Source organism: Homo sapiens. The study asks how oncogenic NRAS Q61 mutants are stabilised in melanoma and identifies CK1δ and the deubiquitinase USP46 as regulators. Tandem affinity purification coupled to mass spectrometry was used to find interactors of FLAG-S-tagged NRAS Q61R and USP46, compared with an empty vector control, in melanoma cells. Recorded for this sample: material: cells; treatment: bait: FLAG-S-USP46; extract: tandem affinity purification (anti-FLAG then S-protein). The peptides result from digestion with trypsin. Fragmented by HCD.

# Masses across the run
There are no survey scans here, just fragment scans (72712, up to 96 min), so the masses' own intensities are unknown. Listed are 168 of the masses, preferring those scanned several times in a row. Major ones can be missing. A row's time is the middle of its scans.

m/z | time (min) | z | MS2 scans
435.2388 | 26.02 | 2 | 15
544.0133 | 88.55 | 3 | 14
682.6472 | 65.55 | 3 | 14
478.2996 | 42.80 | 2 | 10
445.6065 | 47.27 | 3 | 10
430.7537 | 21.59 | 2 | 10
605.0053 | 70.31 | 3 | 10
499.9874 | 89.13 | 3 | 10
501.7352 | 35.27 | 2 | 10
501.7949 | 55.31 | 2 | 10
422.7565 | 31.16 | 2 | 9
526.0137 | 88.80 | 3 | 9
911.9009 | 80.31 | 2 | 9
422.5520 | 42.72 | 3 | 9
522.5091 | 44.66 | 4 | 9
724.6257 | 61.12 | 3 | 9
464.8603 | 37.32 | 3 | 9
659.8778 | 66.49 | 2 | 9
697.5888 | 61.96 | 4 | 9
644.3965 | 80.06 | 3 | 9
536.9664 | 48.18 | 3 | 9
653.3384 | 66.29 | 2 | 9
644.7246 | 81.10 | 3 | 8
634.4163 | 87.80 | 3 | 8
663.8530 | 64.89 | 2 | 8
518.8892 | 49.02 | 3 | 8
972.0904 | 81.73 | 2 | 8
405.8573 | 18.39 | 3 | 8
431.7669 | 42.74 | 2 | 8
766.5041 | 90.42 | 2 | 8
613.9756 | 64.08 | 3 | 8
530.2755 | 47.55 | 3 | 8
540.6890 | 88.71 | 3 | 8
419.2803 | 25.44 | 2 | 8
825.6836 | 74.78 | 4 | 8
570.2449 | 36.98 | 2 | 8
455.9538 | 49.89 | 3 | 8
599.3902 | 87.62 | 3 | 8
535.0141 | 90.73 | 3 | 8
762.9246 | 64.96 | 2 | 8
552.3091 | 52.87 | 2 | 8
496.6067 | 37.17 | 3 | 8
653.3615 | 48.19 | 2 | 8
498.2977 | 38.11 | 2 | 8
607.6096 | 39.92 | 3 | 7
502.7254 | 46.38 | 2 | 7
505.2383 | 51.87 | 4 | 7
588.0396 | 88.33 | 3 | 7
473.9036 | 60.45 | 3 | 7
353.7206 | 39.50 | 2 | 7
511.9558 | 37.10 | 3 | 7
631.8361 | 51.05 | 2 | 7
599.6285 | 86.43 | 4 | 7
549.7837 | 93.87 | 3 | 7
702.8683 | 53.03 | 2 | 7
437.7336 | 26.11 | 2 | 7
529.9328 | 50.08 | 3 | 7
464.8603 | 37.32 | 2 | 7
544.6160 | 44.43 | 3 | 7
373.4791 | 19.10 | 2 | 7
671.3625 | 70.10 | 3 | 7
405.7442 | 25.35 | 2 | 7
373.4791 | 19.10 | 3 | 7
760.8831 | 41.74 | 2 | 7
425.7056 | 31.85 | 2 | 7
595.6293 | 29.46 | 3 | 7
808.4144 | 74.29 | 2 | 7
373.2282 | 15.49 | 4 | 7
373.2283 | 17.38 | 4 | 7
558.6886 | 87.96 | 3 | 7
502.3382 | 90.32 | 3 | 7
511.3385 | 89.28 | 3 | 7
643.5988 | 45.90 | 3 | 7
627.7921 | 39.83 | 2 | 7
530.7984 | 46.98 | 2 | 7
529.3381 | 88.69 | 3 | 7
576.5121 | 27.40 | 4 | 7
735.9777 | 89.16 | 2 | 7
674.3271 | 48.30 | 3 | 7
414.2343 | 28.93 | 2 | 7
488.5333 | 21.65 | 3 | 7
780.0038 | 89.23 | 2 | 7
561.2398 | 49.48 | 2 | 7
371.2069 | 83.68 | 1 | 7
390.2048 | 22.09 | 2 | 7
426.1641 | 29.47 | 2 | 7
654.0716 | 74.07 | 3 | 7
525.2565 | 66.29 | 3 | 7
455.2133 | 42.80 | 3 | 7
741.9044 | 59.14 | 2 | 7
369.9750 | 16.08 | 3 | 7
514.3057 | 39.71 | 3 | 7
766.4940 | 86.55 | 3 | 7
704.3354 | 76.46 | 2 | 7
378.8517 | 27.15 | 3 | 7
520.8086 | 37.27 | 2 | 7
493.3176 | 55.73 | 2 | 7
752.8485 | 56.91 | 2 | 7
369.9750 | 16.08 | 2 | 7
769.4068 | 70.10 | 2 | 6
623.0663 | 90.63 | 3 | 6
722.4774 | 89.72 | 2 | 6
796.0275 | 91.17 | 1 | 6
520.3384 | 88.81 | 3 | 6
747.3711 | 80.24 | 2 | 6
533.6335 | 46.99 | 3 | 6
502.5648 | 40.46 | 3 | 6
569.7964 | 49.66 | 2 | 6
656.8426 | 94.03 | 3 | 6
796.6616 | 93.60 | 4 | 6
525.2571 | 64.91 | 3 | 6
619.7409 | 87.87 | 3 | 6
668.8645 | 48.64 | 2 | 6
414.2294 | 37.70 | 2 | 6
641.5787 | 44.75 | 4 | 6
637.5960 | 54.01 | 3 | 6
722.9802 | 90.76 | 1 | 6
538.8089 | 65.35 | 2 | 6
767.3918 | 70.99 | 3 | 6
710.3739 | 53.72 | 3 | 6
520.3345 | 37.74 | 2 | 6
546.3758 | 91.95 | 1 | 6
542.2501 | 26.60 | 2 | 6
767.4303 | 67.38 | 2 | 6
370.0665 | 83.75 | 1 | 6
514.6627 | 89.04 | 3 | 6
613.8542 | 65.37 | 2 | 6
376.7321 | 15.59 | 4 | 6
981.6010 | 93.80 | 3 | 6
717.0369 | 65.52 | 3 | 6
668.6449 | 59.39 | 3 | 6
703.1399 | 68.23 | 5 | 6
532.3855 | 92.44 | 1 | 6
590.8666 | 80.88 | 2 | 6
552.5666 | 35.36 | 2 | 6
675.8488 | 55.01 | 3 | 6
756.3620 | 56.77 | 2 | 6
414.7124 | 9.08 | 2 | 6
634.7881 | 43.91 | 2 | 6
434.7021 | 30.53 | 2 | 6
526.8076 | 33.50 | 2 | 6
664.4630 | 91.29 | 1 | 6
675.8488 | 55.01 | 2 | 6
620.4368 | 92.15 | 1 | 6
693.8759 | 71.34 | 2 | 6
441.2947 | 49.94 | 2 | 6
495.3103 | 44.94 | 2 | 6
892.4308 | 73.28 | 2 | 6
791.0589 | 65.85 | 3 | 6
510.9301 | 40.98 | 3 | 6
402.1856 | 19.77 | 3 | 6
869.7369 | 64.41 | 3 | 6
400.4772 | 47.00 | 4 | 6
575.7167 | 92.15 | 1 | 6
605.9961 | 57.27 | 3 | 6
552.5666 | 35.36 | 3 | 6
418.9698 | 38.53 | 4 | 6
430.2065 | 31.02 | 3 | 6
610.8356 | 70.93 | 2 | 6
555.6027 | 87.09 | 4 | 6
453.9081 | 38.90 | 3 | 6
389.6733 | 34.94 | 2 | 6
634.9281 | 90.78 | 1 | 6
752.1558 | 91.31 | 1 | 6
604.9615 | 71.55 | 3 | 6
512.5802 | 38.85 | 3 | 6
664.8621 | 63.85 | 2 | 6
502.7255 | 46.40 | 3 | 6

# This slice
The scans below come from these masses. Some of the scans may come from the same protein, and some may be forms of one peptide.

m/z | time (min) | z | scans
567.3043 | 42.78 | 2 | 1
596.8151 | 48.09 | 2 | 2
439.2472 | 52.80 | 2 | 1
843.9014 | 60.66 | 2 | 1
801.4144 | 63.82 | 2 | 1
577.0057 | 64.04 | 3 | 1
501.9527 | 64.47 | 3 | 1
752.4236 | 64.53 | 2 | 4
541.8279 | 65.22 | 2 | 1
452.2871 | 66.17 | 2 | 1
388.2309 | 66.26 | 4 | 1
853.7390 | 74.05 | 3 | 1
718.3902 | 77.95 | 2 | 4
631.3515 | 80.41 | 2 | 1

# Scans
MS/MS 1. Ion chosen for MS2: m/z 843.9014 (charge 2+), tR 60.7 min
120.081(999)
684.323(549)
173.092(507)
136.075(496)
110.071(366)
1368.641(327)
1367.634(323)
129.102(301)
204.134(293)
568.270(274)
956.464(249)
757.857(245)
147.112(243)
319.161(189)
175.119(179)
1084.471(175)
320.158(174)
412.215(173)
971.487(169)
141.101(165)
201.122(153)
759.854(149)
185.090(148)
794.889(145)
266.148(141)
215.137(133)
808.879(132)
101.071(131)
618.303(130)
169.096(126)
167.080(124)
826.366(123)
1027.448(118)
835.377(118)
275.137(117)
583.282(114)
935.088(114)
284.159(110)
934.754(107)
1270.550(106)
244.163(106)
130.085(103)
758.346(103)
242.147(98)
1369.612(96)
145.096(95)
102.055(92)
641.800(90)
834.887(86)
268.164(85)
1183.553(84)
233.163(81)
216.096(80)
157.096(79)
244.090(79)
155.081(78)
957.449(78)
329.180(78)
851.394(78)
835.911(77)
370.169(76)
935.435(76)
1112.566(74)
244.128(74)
Identified fragments:
370.169: y(3) +HVD
1084.471: y(9)
1183.553: y(10) +V
1367.634: y(12) +PS
684.323: y(12)^2
757.857: y(13)^2 +F
173.092: b(2) +TA
320.158: b(3) +F
583.282: y(10)-18^2
155.081: b(2)-18
145.096: a(2)
834.887: prec-18^2
835.377: prec-17^2
266.148: int PSV-18
284.159: int PSV
329.180: int INT
412.215: int PSVQ
101.071: imm. Q
102.055: imm. E
110.071: imm. H
120.081: imm. F
1368.641: y(12) 13C
Top candidate: TAFPSVQINTEEHVD
How sure: more likely than not, 65%

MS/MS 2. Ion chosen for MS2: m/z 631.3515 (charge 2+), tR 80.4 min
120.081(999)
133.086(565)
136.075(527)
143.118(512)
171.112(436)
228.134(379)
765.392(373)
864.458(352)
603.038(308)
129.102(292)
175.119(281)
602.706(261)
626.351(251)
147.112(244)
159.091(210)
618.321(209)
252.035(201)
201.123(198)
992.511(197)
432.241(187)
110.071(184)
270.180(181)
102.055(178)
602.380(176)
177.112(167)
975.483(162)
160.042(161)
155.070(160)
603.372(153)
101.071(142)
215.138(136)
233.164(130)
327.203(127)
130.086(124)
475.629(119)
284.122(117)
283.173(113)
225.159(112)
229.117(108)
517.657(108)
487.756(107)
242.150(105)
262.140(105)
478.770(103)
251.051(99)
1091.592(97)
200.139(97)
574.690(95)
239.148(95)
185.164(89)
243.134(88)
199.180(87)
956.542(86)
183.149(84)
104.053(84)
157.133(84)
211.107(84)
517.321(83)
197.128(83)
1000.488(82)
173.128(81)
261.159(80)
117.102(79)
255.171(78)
Identified fragments:
147.112: y(1) +K
262.140: y(2) +D
432.241: y(4) +GL
618.321: y(5) +W
765.392: y(6) +F
864.458: y(7) +V
992.511: y(8) +Q
1091.592: y(9) +V
171.112: b(2) +GI
270.180: b(3) +V
129.102: y(1)-18
130.086: y(1)-17
975.483: y(8)-17
487.756: y(8)-18^2
143.118: a(2)
327.203: int VQV
101.071: imm. Q
120.081: imm. F
159.091: imm. W
Top candidate: GIVQVFWGLDK
How sure: almost certain, 99%

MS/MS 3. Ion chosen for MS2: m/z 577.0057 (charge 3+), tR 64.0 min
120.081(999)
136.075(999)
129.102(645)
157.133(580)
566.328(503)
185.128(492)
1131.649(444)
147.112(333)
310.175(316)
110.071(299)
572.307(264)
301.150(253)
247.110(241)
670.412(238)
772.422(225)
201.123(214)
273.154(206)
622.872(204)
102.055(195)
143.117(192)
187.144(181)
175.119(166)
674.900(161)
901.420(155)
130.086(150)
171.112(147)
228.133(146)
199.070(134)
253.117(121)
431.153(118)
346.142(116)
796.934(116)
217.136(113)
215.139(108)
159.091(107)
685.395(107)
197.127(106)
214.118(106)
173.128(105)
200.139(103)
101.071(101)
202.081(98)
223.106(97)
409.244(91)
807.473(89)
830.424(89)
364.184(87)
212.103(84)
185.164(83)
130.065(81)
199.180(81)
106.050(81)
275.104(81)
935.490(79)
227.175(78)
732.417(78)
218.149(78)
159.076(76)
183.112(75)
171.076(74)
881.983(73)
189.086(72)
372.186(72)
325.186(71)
Identified fragments:
147.112: y(1) +K
218.149: y(2) +A
670.412: y(6)
807.473: y(7) +H
1131.649: y(10) +PNI
566.328: y(10)^2
622.872: y(11)^2 +L
185.128: b(2) +IA
129.102: y(1)-18
130.086: y(1)-17
200.139: y(2)-18
201.123: y(2)-17
157.133: a(2)
202.081: int SGG
214.118: int GGV
301.150: int SGGV
325.186: int LPN
102.055: imm. E
110.071: imm. H
Top candidate: IASGGVLPNIHPELLAK
How sure: highly likely, 90%

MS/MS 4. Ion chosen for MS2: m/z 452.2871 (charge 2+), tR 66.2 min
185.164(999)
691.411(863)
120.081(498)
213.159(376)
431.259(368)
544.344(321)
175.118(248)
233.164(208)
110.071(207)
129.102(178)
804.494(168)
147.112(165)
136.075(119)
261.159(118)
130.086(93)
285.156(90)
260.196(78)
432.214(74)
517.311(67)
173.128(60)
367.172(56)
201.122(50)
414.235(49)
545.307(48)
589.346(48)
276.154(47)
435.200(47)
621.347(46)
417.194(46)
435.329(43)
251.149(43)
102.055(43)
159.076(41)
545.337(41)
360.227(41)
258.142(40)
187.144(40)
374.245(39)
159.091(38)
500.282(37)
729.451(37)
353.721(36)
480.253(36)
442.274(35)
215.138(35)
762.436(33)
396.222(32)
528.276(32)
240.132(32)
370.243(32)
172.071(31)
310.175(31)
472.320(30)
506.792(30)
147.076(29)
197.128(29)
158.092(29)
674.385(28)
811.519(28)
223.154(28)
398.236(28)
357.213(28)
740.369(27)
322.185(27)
Identified fragments:
147.112: y(1) +K
260.196: y(2) +L
431.259: y(4) +GN
544.344: y(5) +L
691.411: y(6) +F
804.494: y(7) +L
213.159: b(2) +VL
360.227: b(3) +F
129.102: y(1)-18
130.086: y(1)-17
357.213: y(3)-17
414.235: y(4)-17
674.385: y(6)-17
185.164: a(2)
172.071: int GN
233.164: int LF-28
261.159: int LF
285.156: int LGN
374.245: int LFL
398.236: int LGNL
120.081: imm. F
Top candidate: VLFLGNLK
How sure: almost certain, 99%

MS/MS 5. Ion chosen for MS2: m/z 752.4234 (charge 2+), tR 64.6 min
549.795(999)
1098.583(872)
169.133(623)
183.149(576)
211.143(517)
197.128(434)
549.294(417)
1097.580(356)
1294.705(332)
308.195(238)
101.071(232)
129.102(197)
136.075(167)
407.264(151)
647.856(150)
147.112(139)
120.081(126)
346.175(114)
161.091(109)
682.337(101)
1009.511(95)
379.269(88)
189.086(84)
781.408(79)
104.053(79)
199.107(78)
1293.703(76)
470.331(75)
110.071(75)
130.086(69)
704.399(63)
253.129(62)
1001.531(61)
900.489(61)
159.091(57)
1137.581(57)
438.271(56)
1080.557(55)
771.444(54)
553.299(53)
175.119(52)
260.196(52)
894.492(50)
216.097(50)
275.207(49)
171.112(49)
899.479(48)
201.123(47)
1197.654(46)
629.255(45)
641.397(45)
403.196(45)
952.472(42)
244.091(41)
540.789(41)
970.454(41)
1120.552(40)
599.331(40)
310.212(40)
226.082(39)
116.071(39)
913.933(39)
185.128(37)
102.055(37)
Identified fragments:
147.112: y(1) +K
260.196: y(2) +L
470.331: y(4) +PL
641.397: y(6) +GN
899.479: y(8) +EE
1097.580: y(10) +PT
549.294: y(10)^2
1293.703: y(12) +PV
211.143: b(2) +PL
308.195: b(3) +P
407.264: b(4) +V
129.102: y(1)-18
130.086: y(1)-17
1080.557: y(10)-17
183.149: a(2)
379.269: a(4)
310.212: int LPV
438.271: int NPLL
102.055: imm. E
Top candidate: PLPVPTEEGNPLLK
How sure: almost certain, 99%

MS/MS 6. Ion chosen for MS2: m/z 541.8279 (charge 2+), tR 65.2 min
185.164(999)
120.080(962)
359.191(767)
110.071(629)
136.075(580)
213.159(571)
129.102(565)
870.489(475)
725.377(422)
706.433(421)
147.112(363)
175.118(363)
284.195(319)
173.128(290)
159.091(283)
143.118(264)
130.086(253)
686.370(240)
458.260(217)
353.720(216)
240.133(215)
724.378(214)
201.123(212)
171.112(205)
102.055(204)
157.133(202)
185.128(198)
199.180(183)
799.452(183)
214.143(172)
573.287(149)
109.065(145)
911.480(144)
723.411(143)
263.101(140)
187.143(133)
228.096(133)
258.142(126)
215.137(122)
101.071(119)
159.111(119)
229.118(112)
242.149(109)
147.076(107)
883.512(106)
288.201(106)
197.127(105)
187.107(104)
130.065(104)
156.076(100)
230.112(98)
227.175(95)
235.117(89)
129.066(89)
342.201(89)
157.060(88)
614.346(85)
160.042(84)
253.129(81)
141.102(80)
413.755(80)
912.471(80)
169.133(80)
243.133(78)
Identified fragments:
147.112: y(1) +K
359.191: y(3) +PD
458.260: y(4) +V
573.287: y(5) +D
686.370: y(6) +L
799.452: y(7) +L
870.489: y(8) +A
213.159: b(2) +VL
284.195: b(3) +A
129.102: y(1)-18
130.086: y(1)-17
185.164: a(2)
342.201: int LLD
Top candidate: VLALLDVPDK
How sure: almost certain, 99%

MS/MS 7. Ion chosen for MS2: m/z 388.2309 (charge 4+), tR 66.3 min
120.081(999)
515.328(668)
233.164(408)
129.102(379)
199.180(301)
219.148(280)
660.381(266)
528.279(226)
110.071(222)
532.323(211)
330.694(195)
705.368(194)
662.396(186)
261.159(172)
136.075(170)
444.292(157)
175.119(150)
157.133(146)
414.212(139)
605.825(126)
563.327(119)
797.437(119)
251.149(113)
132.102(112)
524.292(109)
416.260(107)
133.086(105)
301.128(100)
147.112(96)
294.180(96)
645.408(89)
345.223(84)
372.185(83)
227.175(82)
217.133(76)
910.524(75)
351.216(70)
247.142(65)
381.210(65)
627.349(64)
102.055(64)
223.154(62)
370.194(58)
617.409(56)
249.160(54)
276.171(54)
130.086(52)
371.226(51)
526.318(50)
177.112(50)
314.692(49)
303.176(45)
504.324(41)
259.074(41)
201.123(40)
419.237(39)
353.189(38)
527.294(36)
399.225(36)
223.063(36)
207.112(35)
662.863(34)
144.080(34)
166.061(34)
Identified fragments:
175.119: y(1) +R
303.176: y(2) +Q
416.260: y(3) +L
563.327: y(4) +F
660.381: y(5) +P
330.694: y(5)^2
797.437: y(6) +H
399.225: y(6)^2
910.524: y(7) +L
524.292: y(8)^2 +H
605.825: y(9)^2 +Y
227.175: b(2) +LL
199.180: a(2)
414.212: int LYH
527.294: int LLYH
110.071: imm. H
120.081: imm. F
136.075: imm. Y
Top candidate: LLLYHLHPFLQR
How sure: almost certain, 99%

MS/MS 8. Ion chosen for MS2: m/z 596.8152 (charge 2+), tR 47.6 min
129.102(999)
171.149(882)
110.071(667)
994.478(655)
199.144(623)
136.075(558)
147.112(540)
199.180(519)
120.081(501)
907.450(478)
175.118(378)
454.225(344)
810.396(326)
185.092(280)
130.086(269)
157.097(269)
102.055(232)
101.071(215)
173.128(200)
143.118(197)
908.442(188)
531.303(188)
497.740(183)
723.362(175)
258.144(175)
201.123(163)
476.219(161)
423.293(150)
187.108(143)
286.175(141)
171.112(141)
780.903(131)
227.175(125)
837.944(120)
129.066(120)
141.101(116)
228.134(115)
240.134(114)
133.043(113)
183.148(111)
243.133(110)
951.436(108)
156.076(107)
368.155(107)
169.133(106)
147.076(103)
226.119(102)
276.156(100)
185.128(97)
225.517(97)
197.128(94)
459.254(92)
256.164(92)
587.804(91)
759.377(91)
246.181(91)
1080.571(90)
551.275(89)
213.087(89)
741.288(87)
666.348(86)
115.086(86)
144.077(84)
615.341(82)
Identified fragments:
147.112: y(1) +K
246.181: y(2) +V
723.362: y(6)
810.396: y(7) +S
907.450: y(8) +P
454.225: y(8)^2
994.478: y(9) +S
497.740: y(9)^2
199.144: b(2) +VV
286.175: b(3) +S
129.102: y(1)-18
130.086: y(1)-17
171.149: a(2)
587.804: prec-18^2
102.055: imm. E
120.081: imm. F
Top candidate: VVSPSSFENVK
How sure: almost certain, 99%

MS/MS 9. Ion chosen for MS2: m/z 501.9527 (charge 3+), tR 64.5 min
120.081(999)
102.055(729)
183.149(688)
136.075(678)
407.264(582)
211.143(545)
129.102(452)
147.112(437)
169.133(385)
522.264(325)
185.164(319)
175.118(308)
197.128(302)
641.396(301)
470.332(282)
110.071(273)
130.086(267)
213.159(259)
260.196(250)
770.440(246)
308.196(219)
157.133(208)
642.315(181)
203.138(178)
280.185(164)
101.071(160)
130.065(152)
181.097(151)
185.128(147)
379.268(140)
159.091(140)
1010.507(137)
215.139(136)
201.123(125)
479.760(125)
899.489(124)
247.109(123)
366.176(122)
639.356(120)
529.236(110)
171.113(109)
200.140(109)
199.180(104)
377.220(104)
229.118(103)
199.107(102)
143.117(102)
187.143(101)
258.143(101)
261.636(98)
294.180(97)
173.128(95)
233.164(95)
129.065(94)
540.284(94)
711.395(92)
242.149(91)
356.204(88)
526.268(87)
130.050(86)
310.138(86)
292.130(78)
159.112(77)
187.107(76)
The same neutral mass as scan 5, in a different charge state and at about the same time. The peaks in common include scan 5's b(2), b(3), b(4), y(1), y(2), y(4), y(6) and y(8).
Identified fragments:
147.112: y(1) +K
260.196: y(2) +L
187.143: y(3)^2 +L
470.332: y(4) +P
641.396: y(6) +GN
770.440: y(7) +E
899.489: y(8) +E
211.143: b(2) +PL
308.196: b(3) +P
407.264: b(4) +V
129.102: y(1)-18
130.086: y(1)-17
540.284: y(10)-18^2
183.149: a(2)
379.268: a(4)
294.180: int PVP
102.055: imm. E
Top candidate: PLPVPTEEGNPLLK
How sure: almost certain, 99%

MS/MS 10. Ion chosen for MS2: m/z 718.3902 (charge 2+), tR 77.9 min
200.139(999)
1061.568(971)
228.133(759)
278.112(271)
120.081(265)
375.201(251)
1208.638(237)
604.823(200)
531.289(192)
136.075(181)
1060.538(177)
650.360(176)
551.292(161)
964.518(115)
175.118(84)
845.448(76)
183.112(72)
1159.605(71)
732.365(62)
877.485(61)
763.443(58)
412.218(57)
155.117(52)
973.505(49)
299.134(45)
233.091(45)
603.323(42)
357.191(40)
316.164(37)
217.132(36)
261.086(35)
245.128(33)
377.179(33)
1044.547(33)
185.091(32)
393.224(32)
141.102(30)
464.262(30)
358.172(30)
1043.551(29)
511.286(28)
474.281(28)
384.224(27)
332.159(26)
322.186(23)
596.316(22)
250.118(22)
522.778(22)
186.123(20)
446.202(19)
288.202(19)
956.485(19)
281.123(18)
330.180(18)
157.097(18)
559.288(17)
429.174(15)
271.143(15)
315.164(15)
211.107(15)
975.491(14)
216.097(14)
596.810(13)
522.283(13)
Identified fragments:
175.118: y(1) +R
322.186: y(2) +F
393.224: y(3) +A
464.262: y(4) +A
551.292: y(5) +S
650.360: y(6) +V
763.443: y(7) +L
877.485: y(8) +N
964.518: y(9) +S
1061.568: y(10) +P
531.289: y(10)^2
1208.638: y(11) +F
604.823: y(11)^2
228.133: b(2) +NI
375.201: b(3) +F
559.288: b(5) +PS
1043.551: b(10)
1044.547: y(10)-17
522.283: y(10)-18^2
522.778: y(10)-17^2
211.107: b(2)-17
357.191: b(3)-18
358.172: b(3)-17
200.139: a(2)
157.097: int PS-28
185.091: int PS
217.132: int FP-28
245.128: int FP
281.123: int PSN-18
299.134: int PSN
315.164: int SNL
332.159: int FPS
377.179: int SAAF
412.218: int PSNL
446.202: int FPSN
511.286: int PSNLV
120.081: imm. F
Top candidate: NIFPSNLVSAAFR
How sure: almost certain, 99%

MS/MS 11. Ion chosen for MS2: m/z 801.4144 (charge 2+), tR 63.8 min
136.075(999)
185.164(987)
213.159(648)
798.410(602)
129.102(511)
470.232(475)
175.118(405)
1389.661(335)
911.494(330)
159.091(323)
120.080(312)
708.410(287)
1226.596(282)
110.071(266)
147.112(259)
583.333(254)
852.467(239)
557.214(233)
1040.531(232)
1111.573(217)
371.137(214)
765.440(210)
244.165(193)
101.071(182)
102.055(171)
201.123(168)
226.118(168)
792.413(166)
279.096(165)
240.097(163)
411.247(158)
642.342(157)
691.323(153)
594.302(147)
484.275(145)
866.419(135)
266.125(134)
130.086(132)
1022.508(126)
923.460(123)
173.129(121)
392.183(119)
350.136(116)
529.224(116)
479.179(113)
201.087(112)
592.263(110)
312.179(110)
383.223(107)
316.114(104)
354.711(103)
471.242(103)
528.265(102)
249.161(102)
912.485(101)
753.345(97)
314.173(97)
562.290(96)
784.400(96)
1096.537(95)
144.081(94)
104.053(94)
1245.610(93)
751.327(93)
Identified fragments:
470.232: y(4)
798.410: y(7) +SQI
911.494: y(8) +I
1040.531: y(9) +E
1111.573: y(10) +A
1226.596: y(11) +D
1389.661: y(12) +Y
213.159: b(2) +VL
562.290: b(5) +YDA
691.323: b(6) +E
1022.508: y(9)-18
185.164: a(2)
792.413: prec-18^2
173.129: int IS-28
201.087: int AE
201.123: int IS
266.125: int HQ
279.096: int YD
314.173: int AEI
316.114: int DAE
350.136: int YDA
392.183: int LYD
479.179: int YDAE
101.071: imm. Q
102.055: imm. E
110.071: imm. H
136.075: imm. Y
Top candidate: VLYDAEISQIHQSV
How sure: almost certain, 99%

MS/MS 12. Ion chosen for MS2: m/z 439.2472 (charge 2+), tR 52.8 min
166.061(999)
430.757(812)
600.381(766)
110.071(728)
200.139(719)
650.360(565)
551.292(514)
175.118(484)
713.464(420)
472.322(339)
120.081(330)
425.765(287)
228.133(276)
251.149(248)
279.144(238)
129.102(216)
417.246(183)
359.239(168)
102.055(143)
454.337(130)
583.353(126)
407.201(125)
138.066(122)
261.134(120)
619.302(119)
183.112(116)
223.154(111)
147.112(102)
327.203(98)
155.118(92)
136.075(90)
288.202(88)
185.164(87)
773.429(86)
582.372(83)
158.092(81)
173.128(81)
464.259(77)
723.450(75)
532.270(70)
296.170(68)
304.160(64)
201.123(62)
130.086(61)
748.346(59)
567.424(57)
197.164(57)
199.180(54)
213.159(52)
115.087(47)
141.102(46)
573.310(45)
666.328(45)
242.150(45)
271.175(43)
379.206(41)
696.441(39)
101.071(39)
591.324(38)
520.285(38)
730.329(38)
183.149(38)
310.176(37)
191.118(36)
Compared with scan 10, the neutral mass is about 558.29 Da lighter. Shared peaks include scan 10's b(2), y(1), y(4), y(5) and y(6).
Identified fragments:
175.118: y(1) +R
464.259: y(4) +AAF
551.292: y(5) +S
650.360: y(6) +V
228.133: b(2) +NL
327.203: b(3) +V
158.092: y(1)-17
310.176: b(3)-17
200.139: a(2)
120.081: imm. F
Top candidate: NLVSAAFR
How sure: highly likely, 95%

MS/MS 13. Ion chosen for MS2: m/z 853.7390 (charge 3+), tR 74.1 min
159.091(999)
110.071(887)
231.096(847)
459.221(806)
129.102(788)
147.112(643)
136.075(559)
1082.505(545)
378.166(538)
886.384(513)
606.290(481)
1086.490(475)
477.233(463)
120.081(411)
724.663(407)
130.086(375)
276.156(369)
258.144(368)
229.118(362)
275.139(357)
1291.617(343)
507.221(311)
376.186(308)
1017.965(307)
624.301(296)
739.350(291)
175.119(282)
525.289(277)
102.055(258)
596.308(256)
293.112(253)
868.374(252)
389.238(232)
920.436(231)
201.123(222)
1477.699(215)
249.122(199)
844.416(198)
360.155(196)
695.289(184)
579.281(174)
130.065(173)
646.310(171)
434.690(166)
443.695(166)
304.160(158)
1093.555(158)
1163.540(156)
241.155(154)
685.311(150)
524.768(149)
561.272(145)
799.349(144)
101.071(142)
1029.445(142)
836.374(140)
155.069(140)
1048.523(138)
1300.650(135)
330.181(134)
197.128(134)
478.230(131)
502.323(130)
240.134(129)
Identified fragments:
147.112: y(1) +K
276.156: y(2) +E
389.238: y(3) +L
502.323: y(4) +L
920.436: y(7) +C(cam)EE
1048.523: y(8) +K
524.768: y(8)^2
1291.617: y(11) +GAD
646.310: y(11)^2
1477.699: y(12) +W
739.350: y(12)^2
1017.965: y(17)^2
1086.490: y(18)^2 +H
724.663: y(18)^3
275.139: b(2) +(fo)-FV
685.311: b(5) +IHC(cam)
799.349: b(6) +N
886.384: b(7) +S
443.695: b(7)^2
1082.505: b(9) +PV
1029.445: b(17)^2
129.102: y(1)-18
130.086: y(1)-17
258.144: y(2)-18
868.374: b(7)-18
434.690: b(7)-18^2
197.128: int PV
102.055: imm. E
110.071: imm. H
120.081: imm. F
159.091: imm. W
Top candidate: (fo)-FVIHC(cam)NSPVWGADKC(cam)EELLEK
How sure: more likely than not, 75%

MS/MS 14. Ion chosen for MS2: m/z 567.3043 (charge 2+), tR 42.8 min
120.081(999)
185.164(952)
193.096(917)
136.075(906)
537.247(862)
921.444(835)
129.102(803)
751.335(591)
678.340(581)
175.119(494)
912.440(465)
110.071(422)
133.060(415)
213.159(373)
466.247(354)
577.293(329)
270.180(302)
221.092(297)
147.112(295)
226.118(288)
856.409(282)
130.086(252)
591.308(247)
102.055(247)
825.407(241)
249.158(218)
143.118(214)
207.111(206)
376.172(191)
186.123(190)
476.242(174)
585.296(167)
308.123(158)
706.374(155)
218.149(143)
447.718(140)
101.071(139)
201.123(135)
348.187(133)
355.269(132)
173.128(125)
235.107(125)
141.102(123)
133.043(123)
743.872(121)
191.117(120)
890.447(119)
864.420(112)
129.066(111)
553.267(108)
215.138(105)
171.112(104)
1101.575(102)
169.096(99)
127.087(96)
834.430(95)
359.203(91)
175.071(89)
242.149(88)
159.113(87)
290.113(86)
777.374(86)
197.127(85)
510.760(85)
Identified fragments:
147.112: y(1) +K
348.187: y(4) +GSG
591.308: y(7) +GSV
751.335: y(8) +C(cam)
376.172: y(8)^2
864.420: y(9) +I
921.444: y(10) +G
510.760: y(11)^2 +V
213.159: b(2) +LV
270.180: b(3) +G
129.102: y(1)-18
130.086: y(1)-17
186.123: y(2)-18
185.164: a(2)
133.043: imm. C(cam)
Top candidate: LVGIC(cam)GSVGSGK
How sure: almost certain, 99%
Probable second peptide in the scan: GYSFTTTAER (2+, m/z 566.77): y(1) 175.119, b(2) 221.092, b(3) 308.123, y(4) 476.242, y(5) 577.293, y(6) 678.340, y(7) 825.407, y(8) 912.440

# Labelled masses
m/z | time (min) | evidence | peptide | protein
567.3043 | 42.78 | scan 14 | LVGIC(cam)GSVGSGK | ABCC5
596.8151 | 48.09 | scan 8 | VVSPSSFENVK | CDC42
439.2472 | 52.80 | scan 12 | NLVSAAFR | SLC1A5
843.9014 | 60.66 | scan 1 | TAFPSVQINTEEHVD (uncertain) | BPNT2, if the peptide is right
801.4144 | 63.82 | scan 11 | VLYDAEISQIHQSV | KRT2 (or a close relative), a contaminant
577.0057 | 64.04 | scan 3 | IASGGVLPNIHPELLAK | MACROH2A1
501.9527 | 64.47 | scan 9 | PLPVPTEEGNPLLK | SLC1A5
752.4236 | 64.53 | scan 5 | PLPVPTEEGNPLLK | SLC1A5
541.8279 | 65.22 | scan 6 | VLALLDVPDK | BPNT2
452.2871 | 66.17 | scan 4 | VLFLGNLK | CORO2A
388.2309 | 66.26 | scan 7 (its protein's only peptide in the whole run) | LLLYHLHPFLQR | B4GALT3 (rests on one peptide)
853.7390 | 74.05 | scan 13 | (fo)-FVIHC(cam)NSPVWGADKC(cam)EELLEK (uncertain) | MACROH2A1, if the peptide is right
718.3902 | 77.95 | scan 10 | NIFPSNLVSAAFR | SLC1A5
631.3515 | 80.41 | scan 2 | GIVQVFWGLDK | ATP6V1A

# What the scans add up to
- Scans 5, 9, 10 and 12: 3 peptides of Neutral amino acid transporter B(0) (SLC1A5, Q15758). These scans cover residues 190-202 and 509-522 of its 541 residues.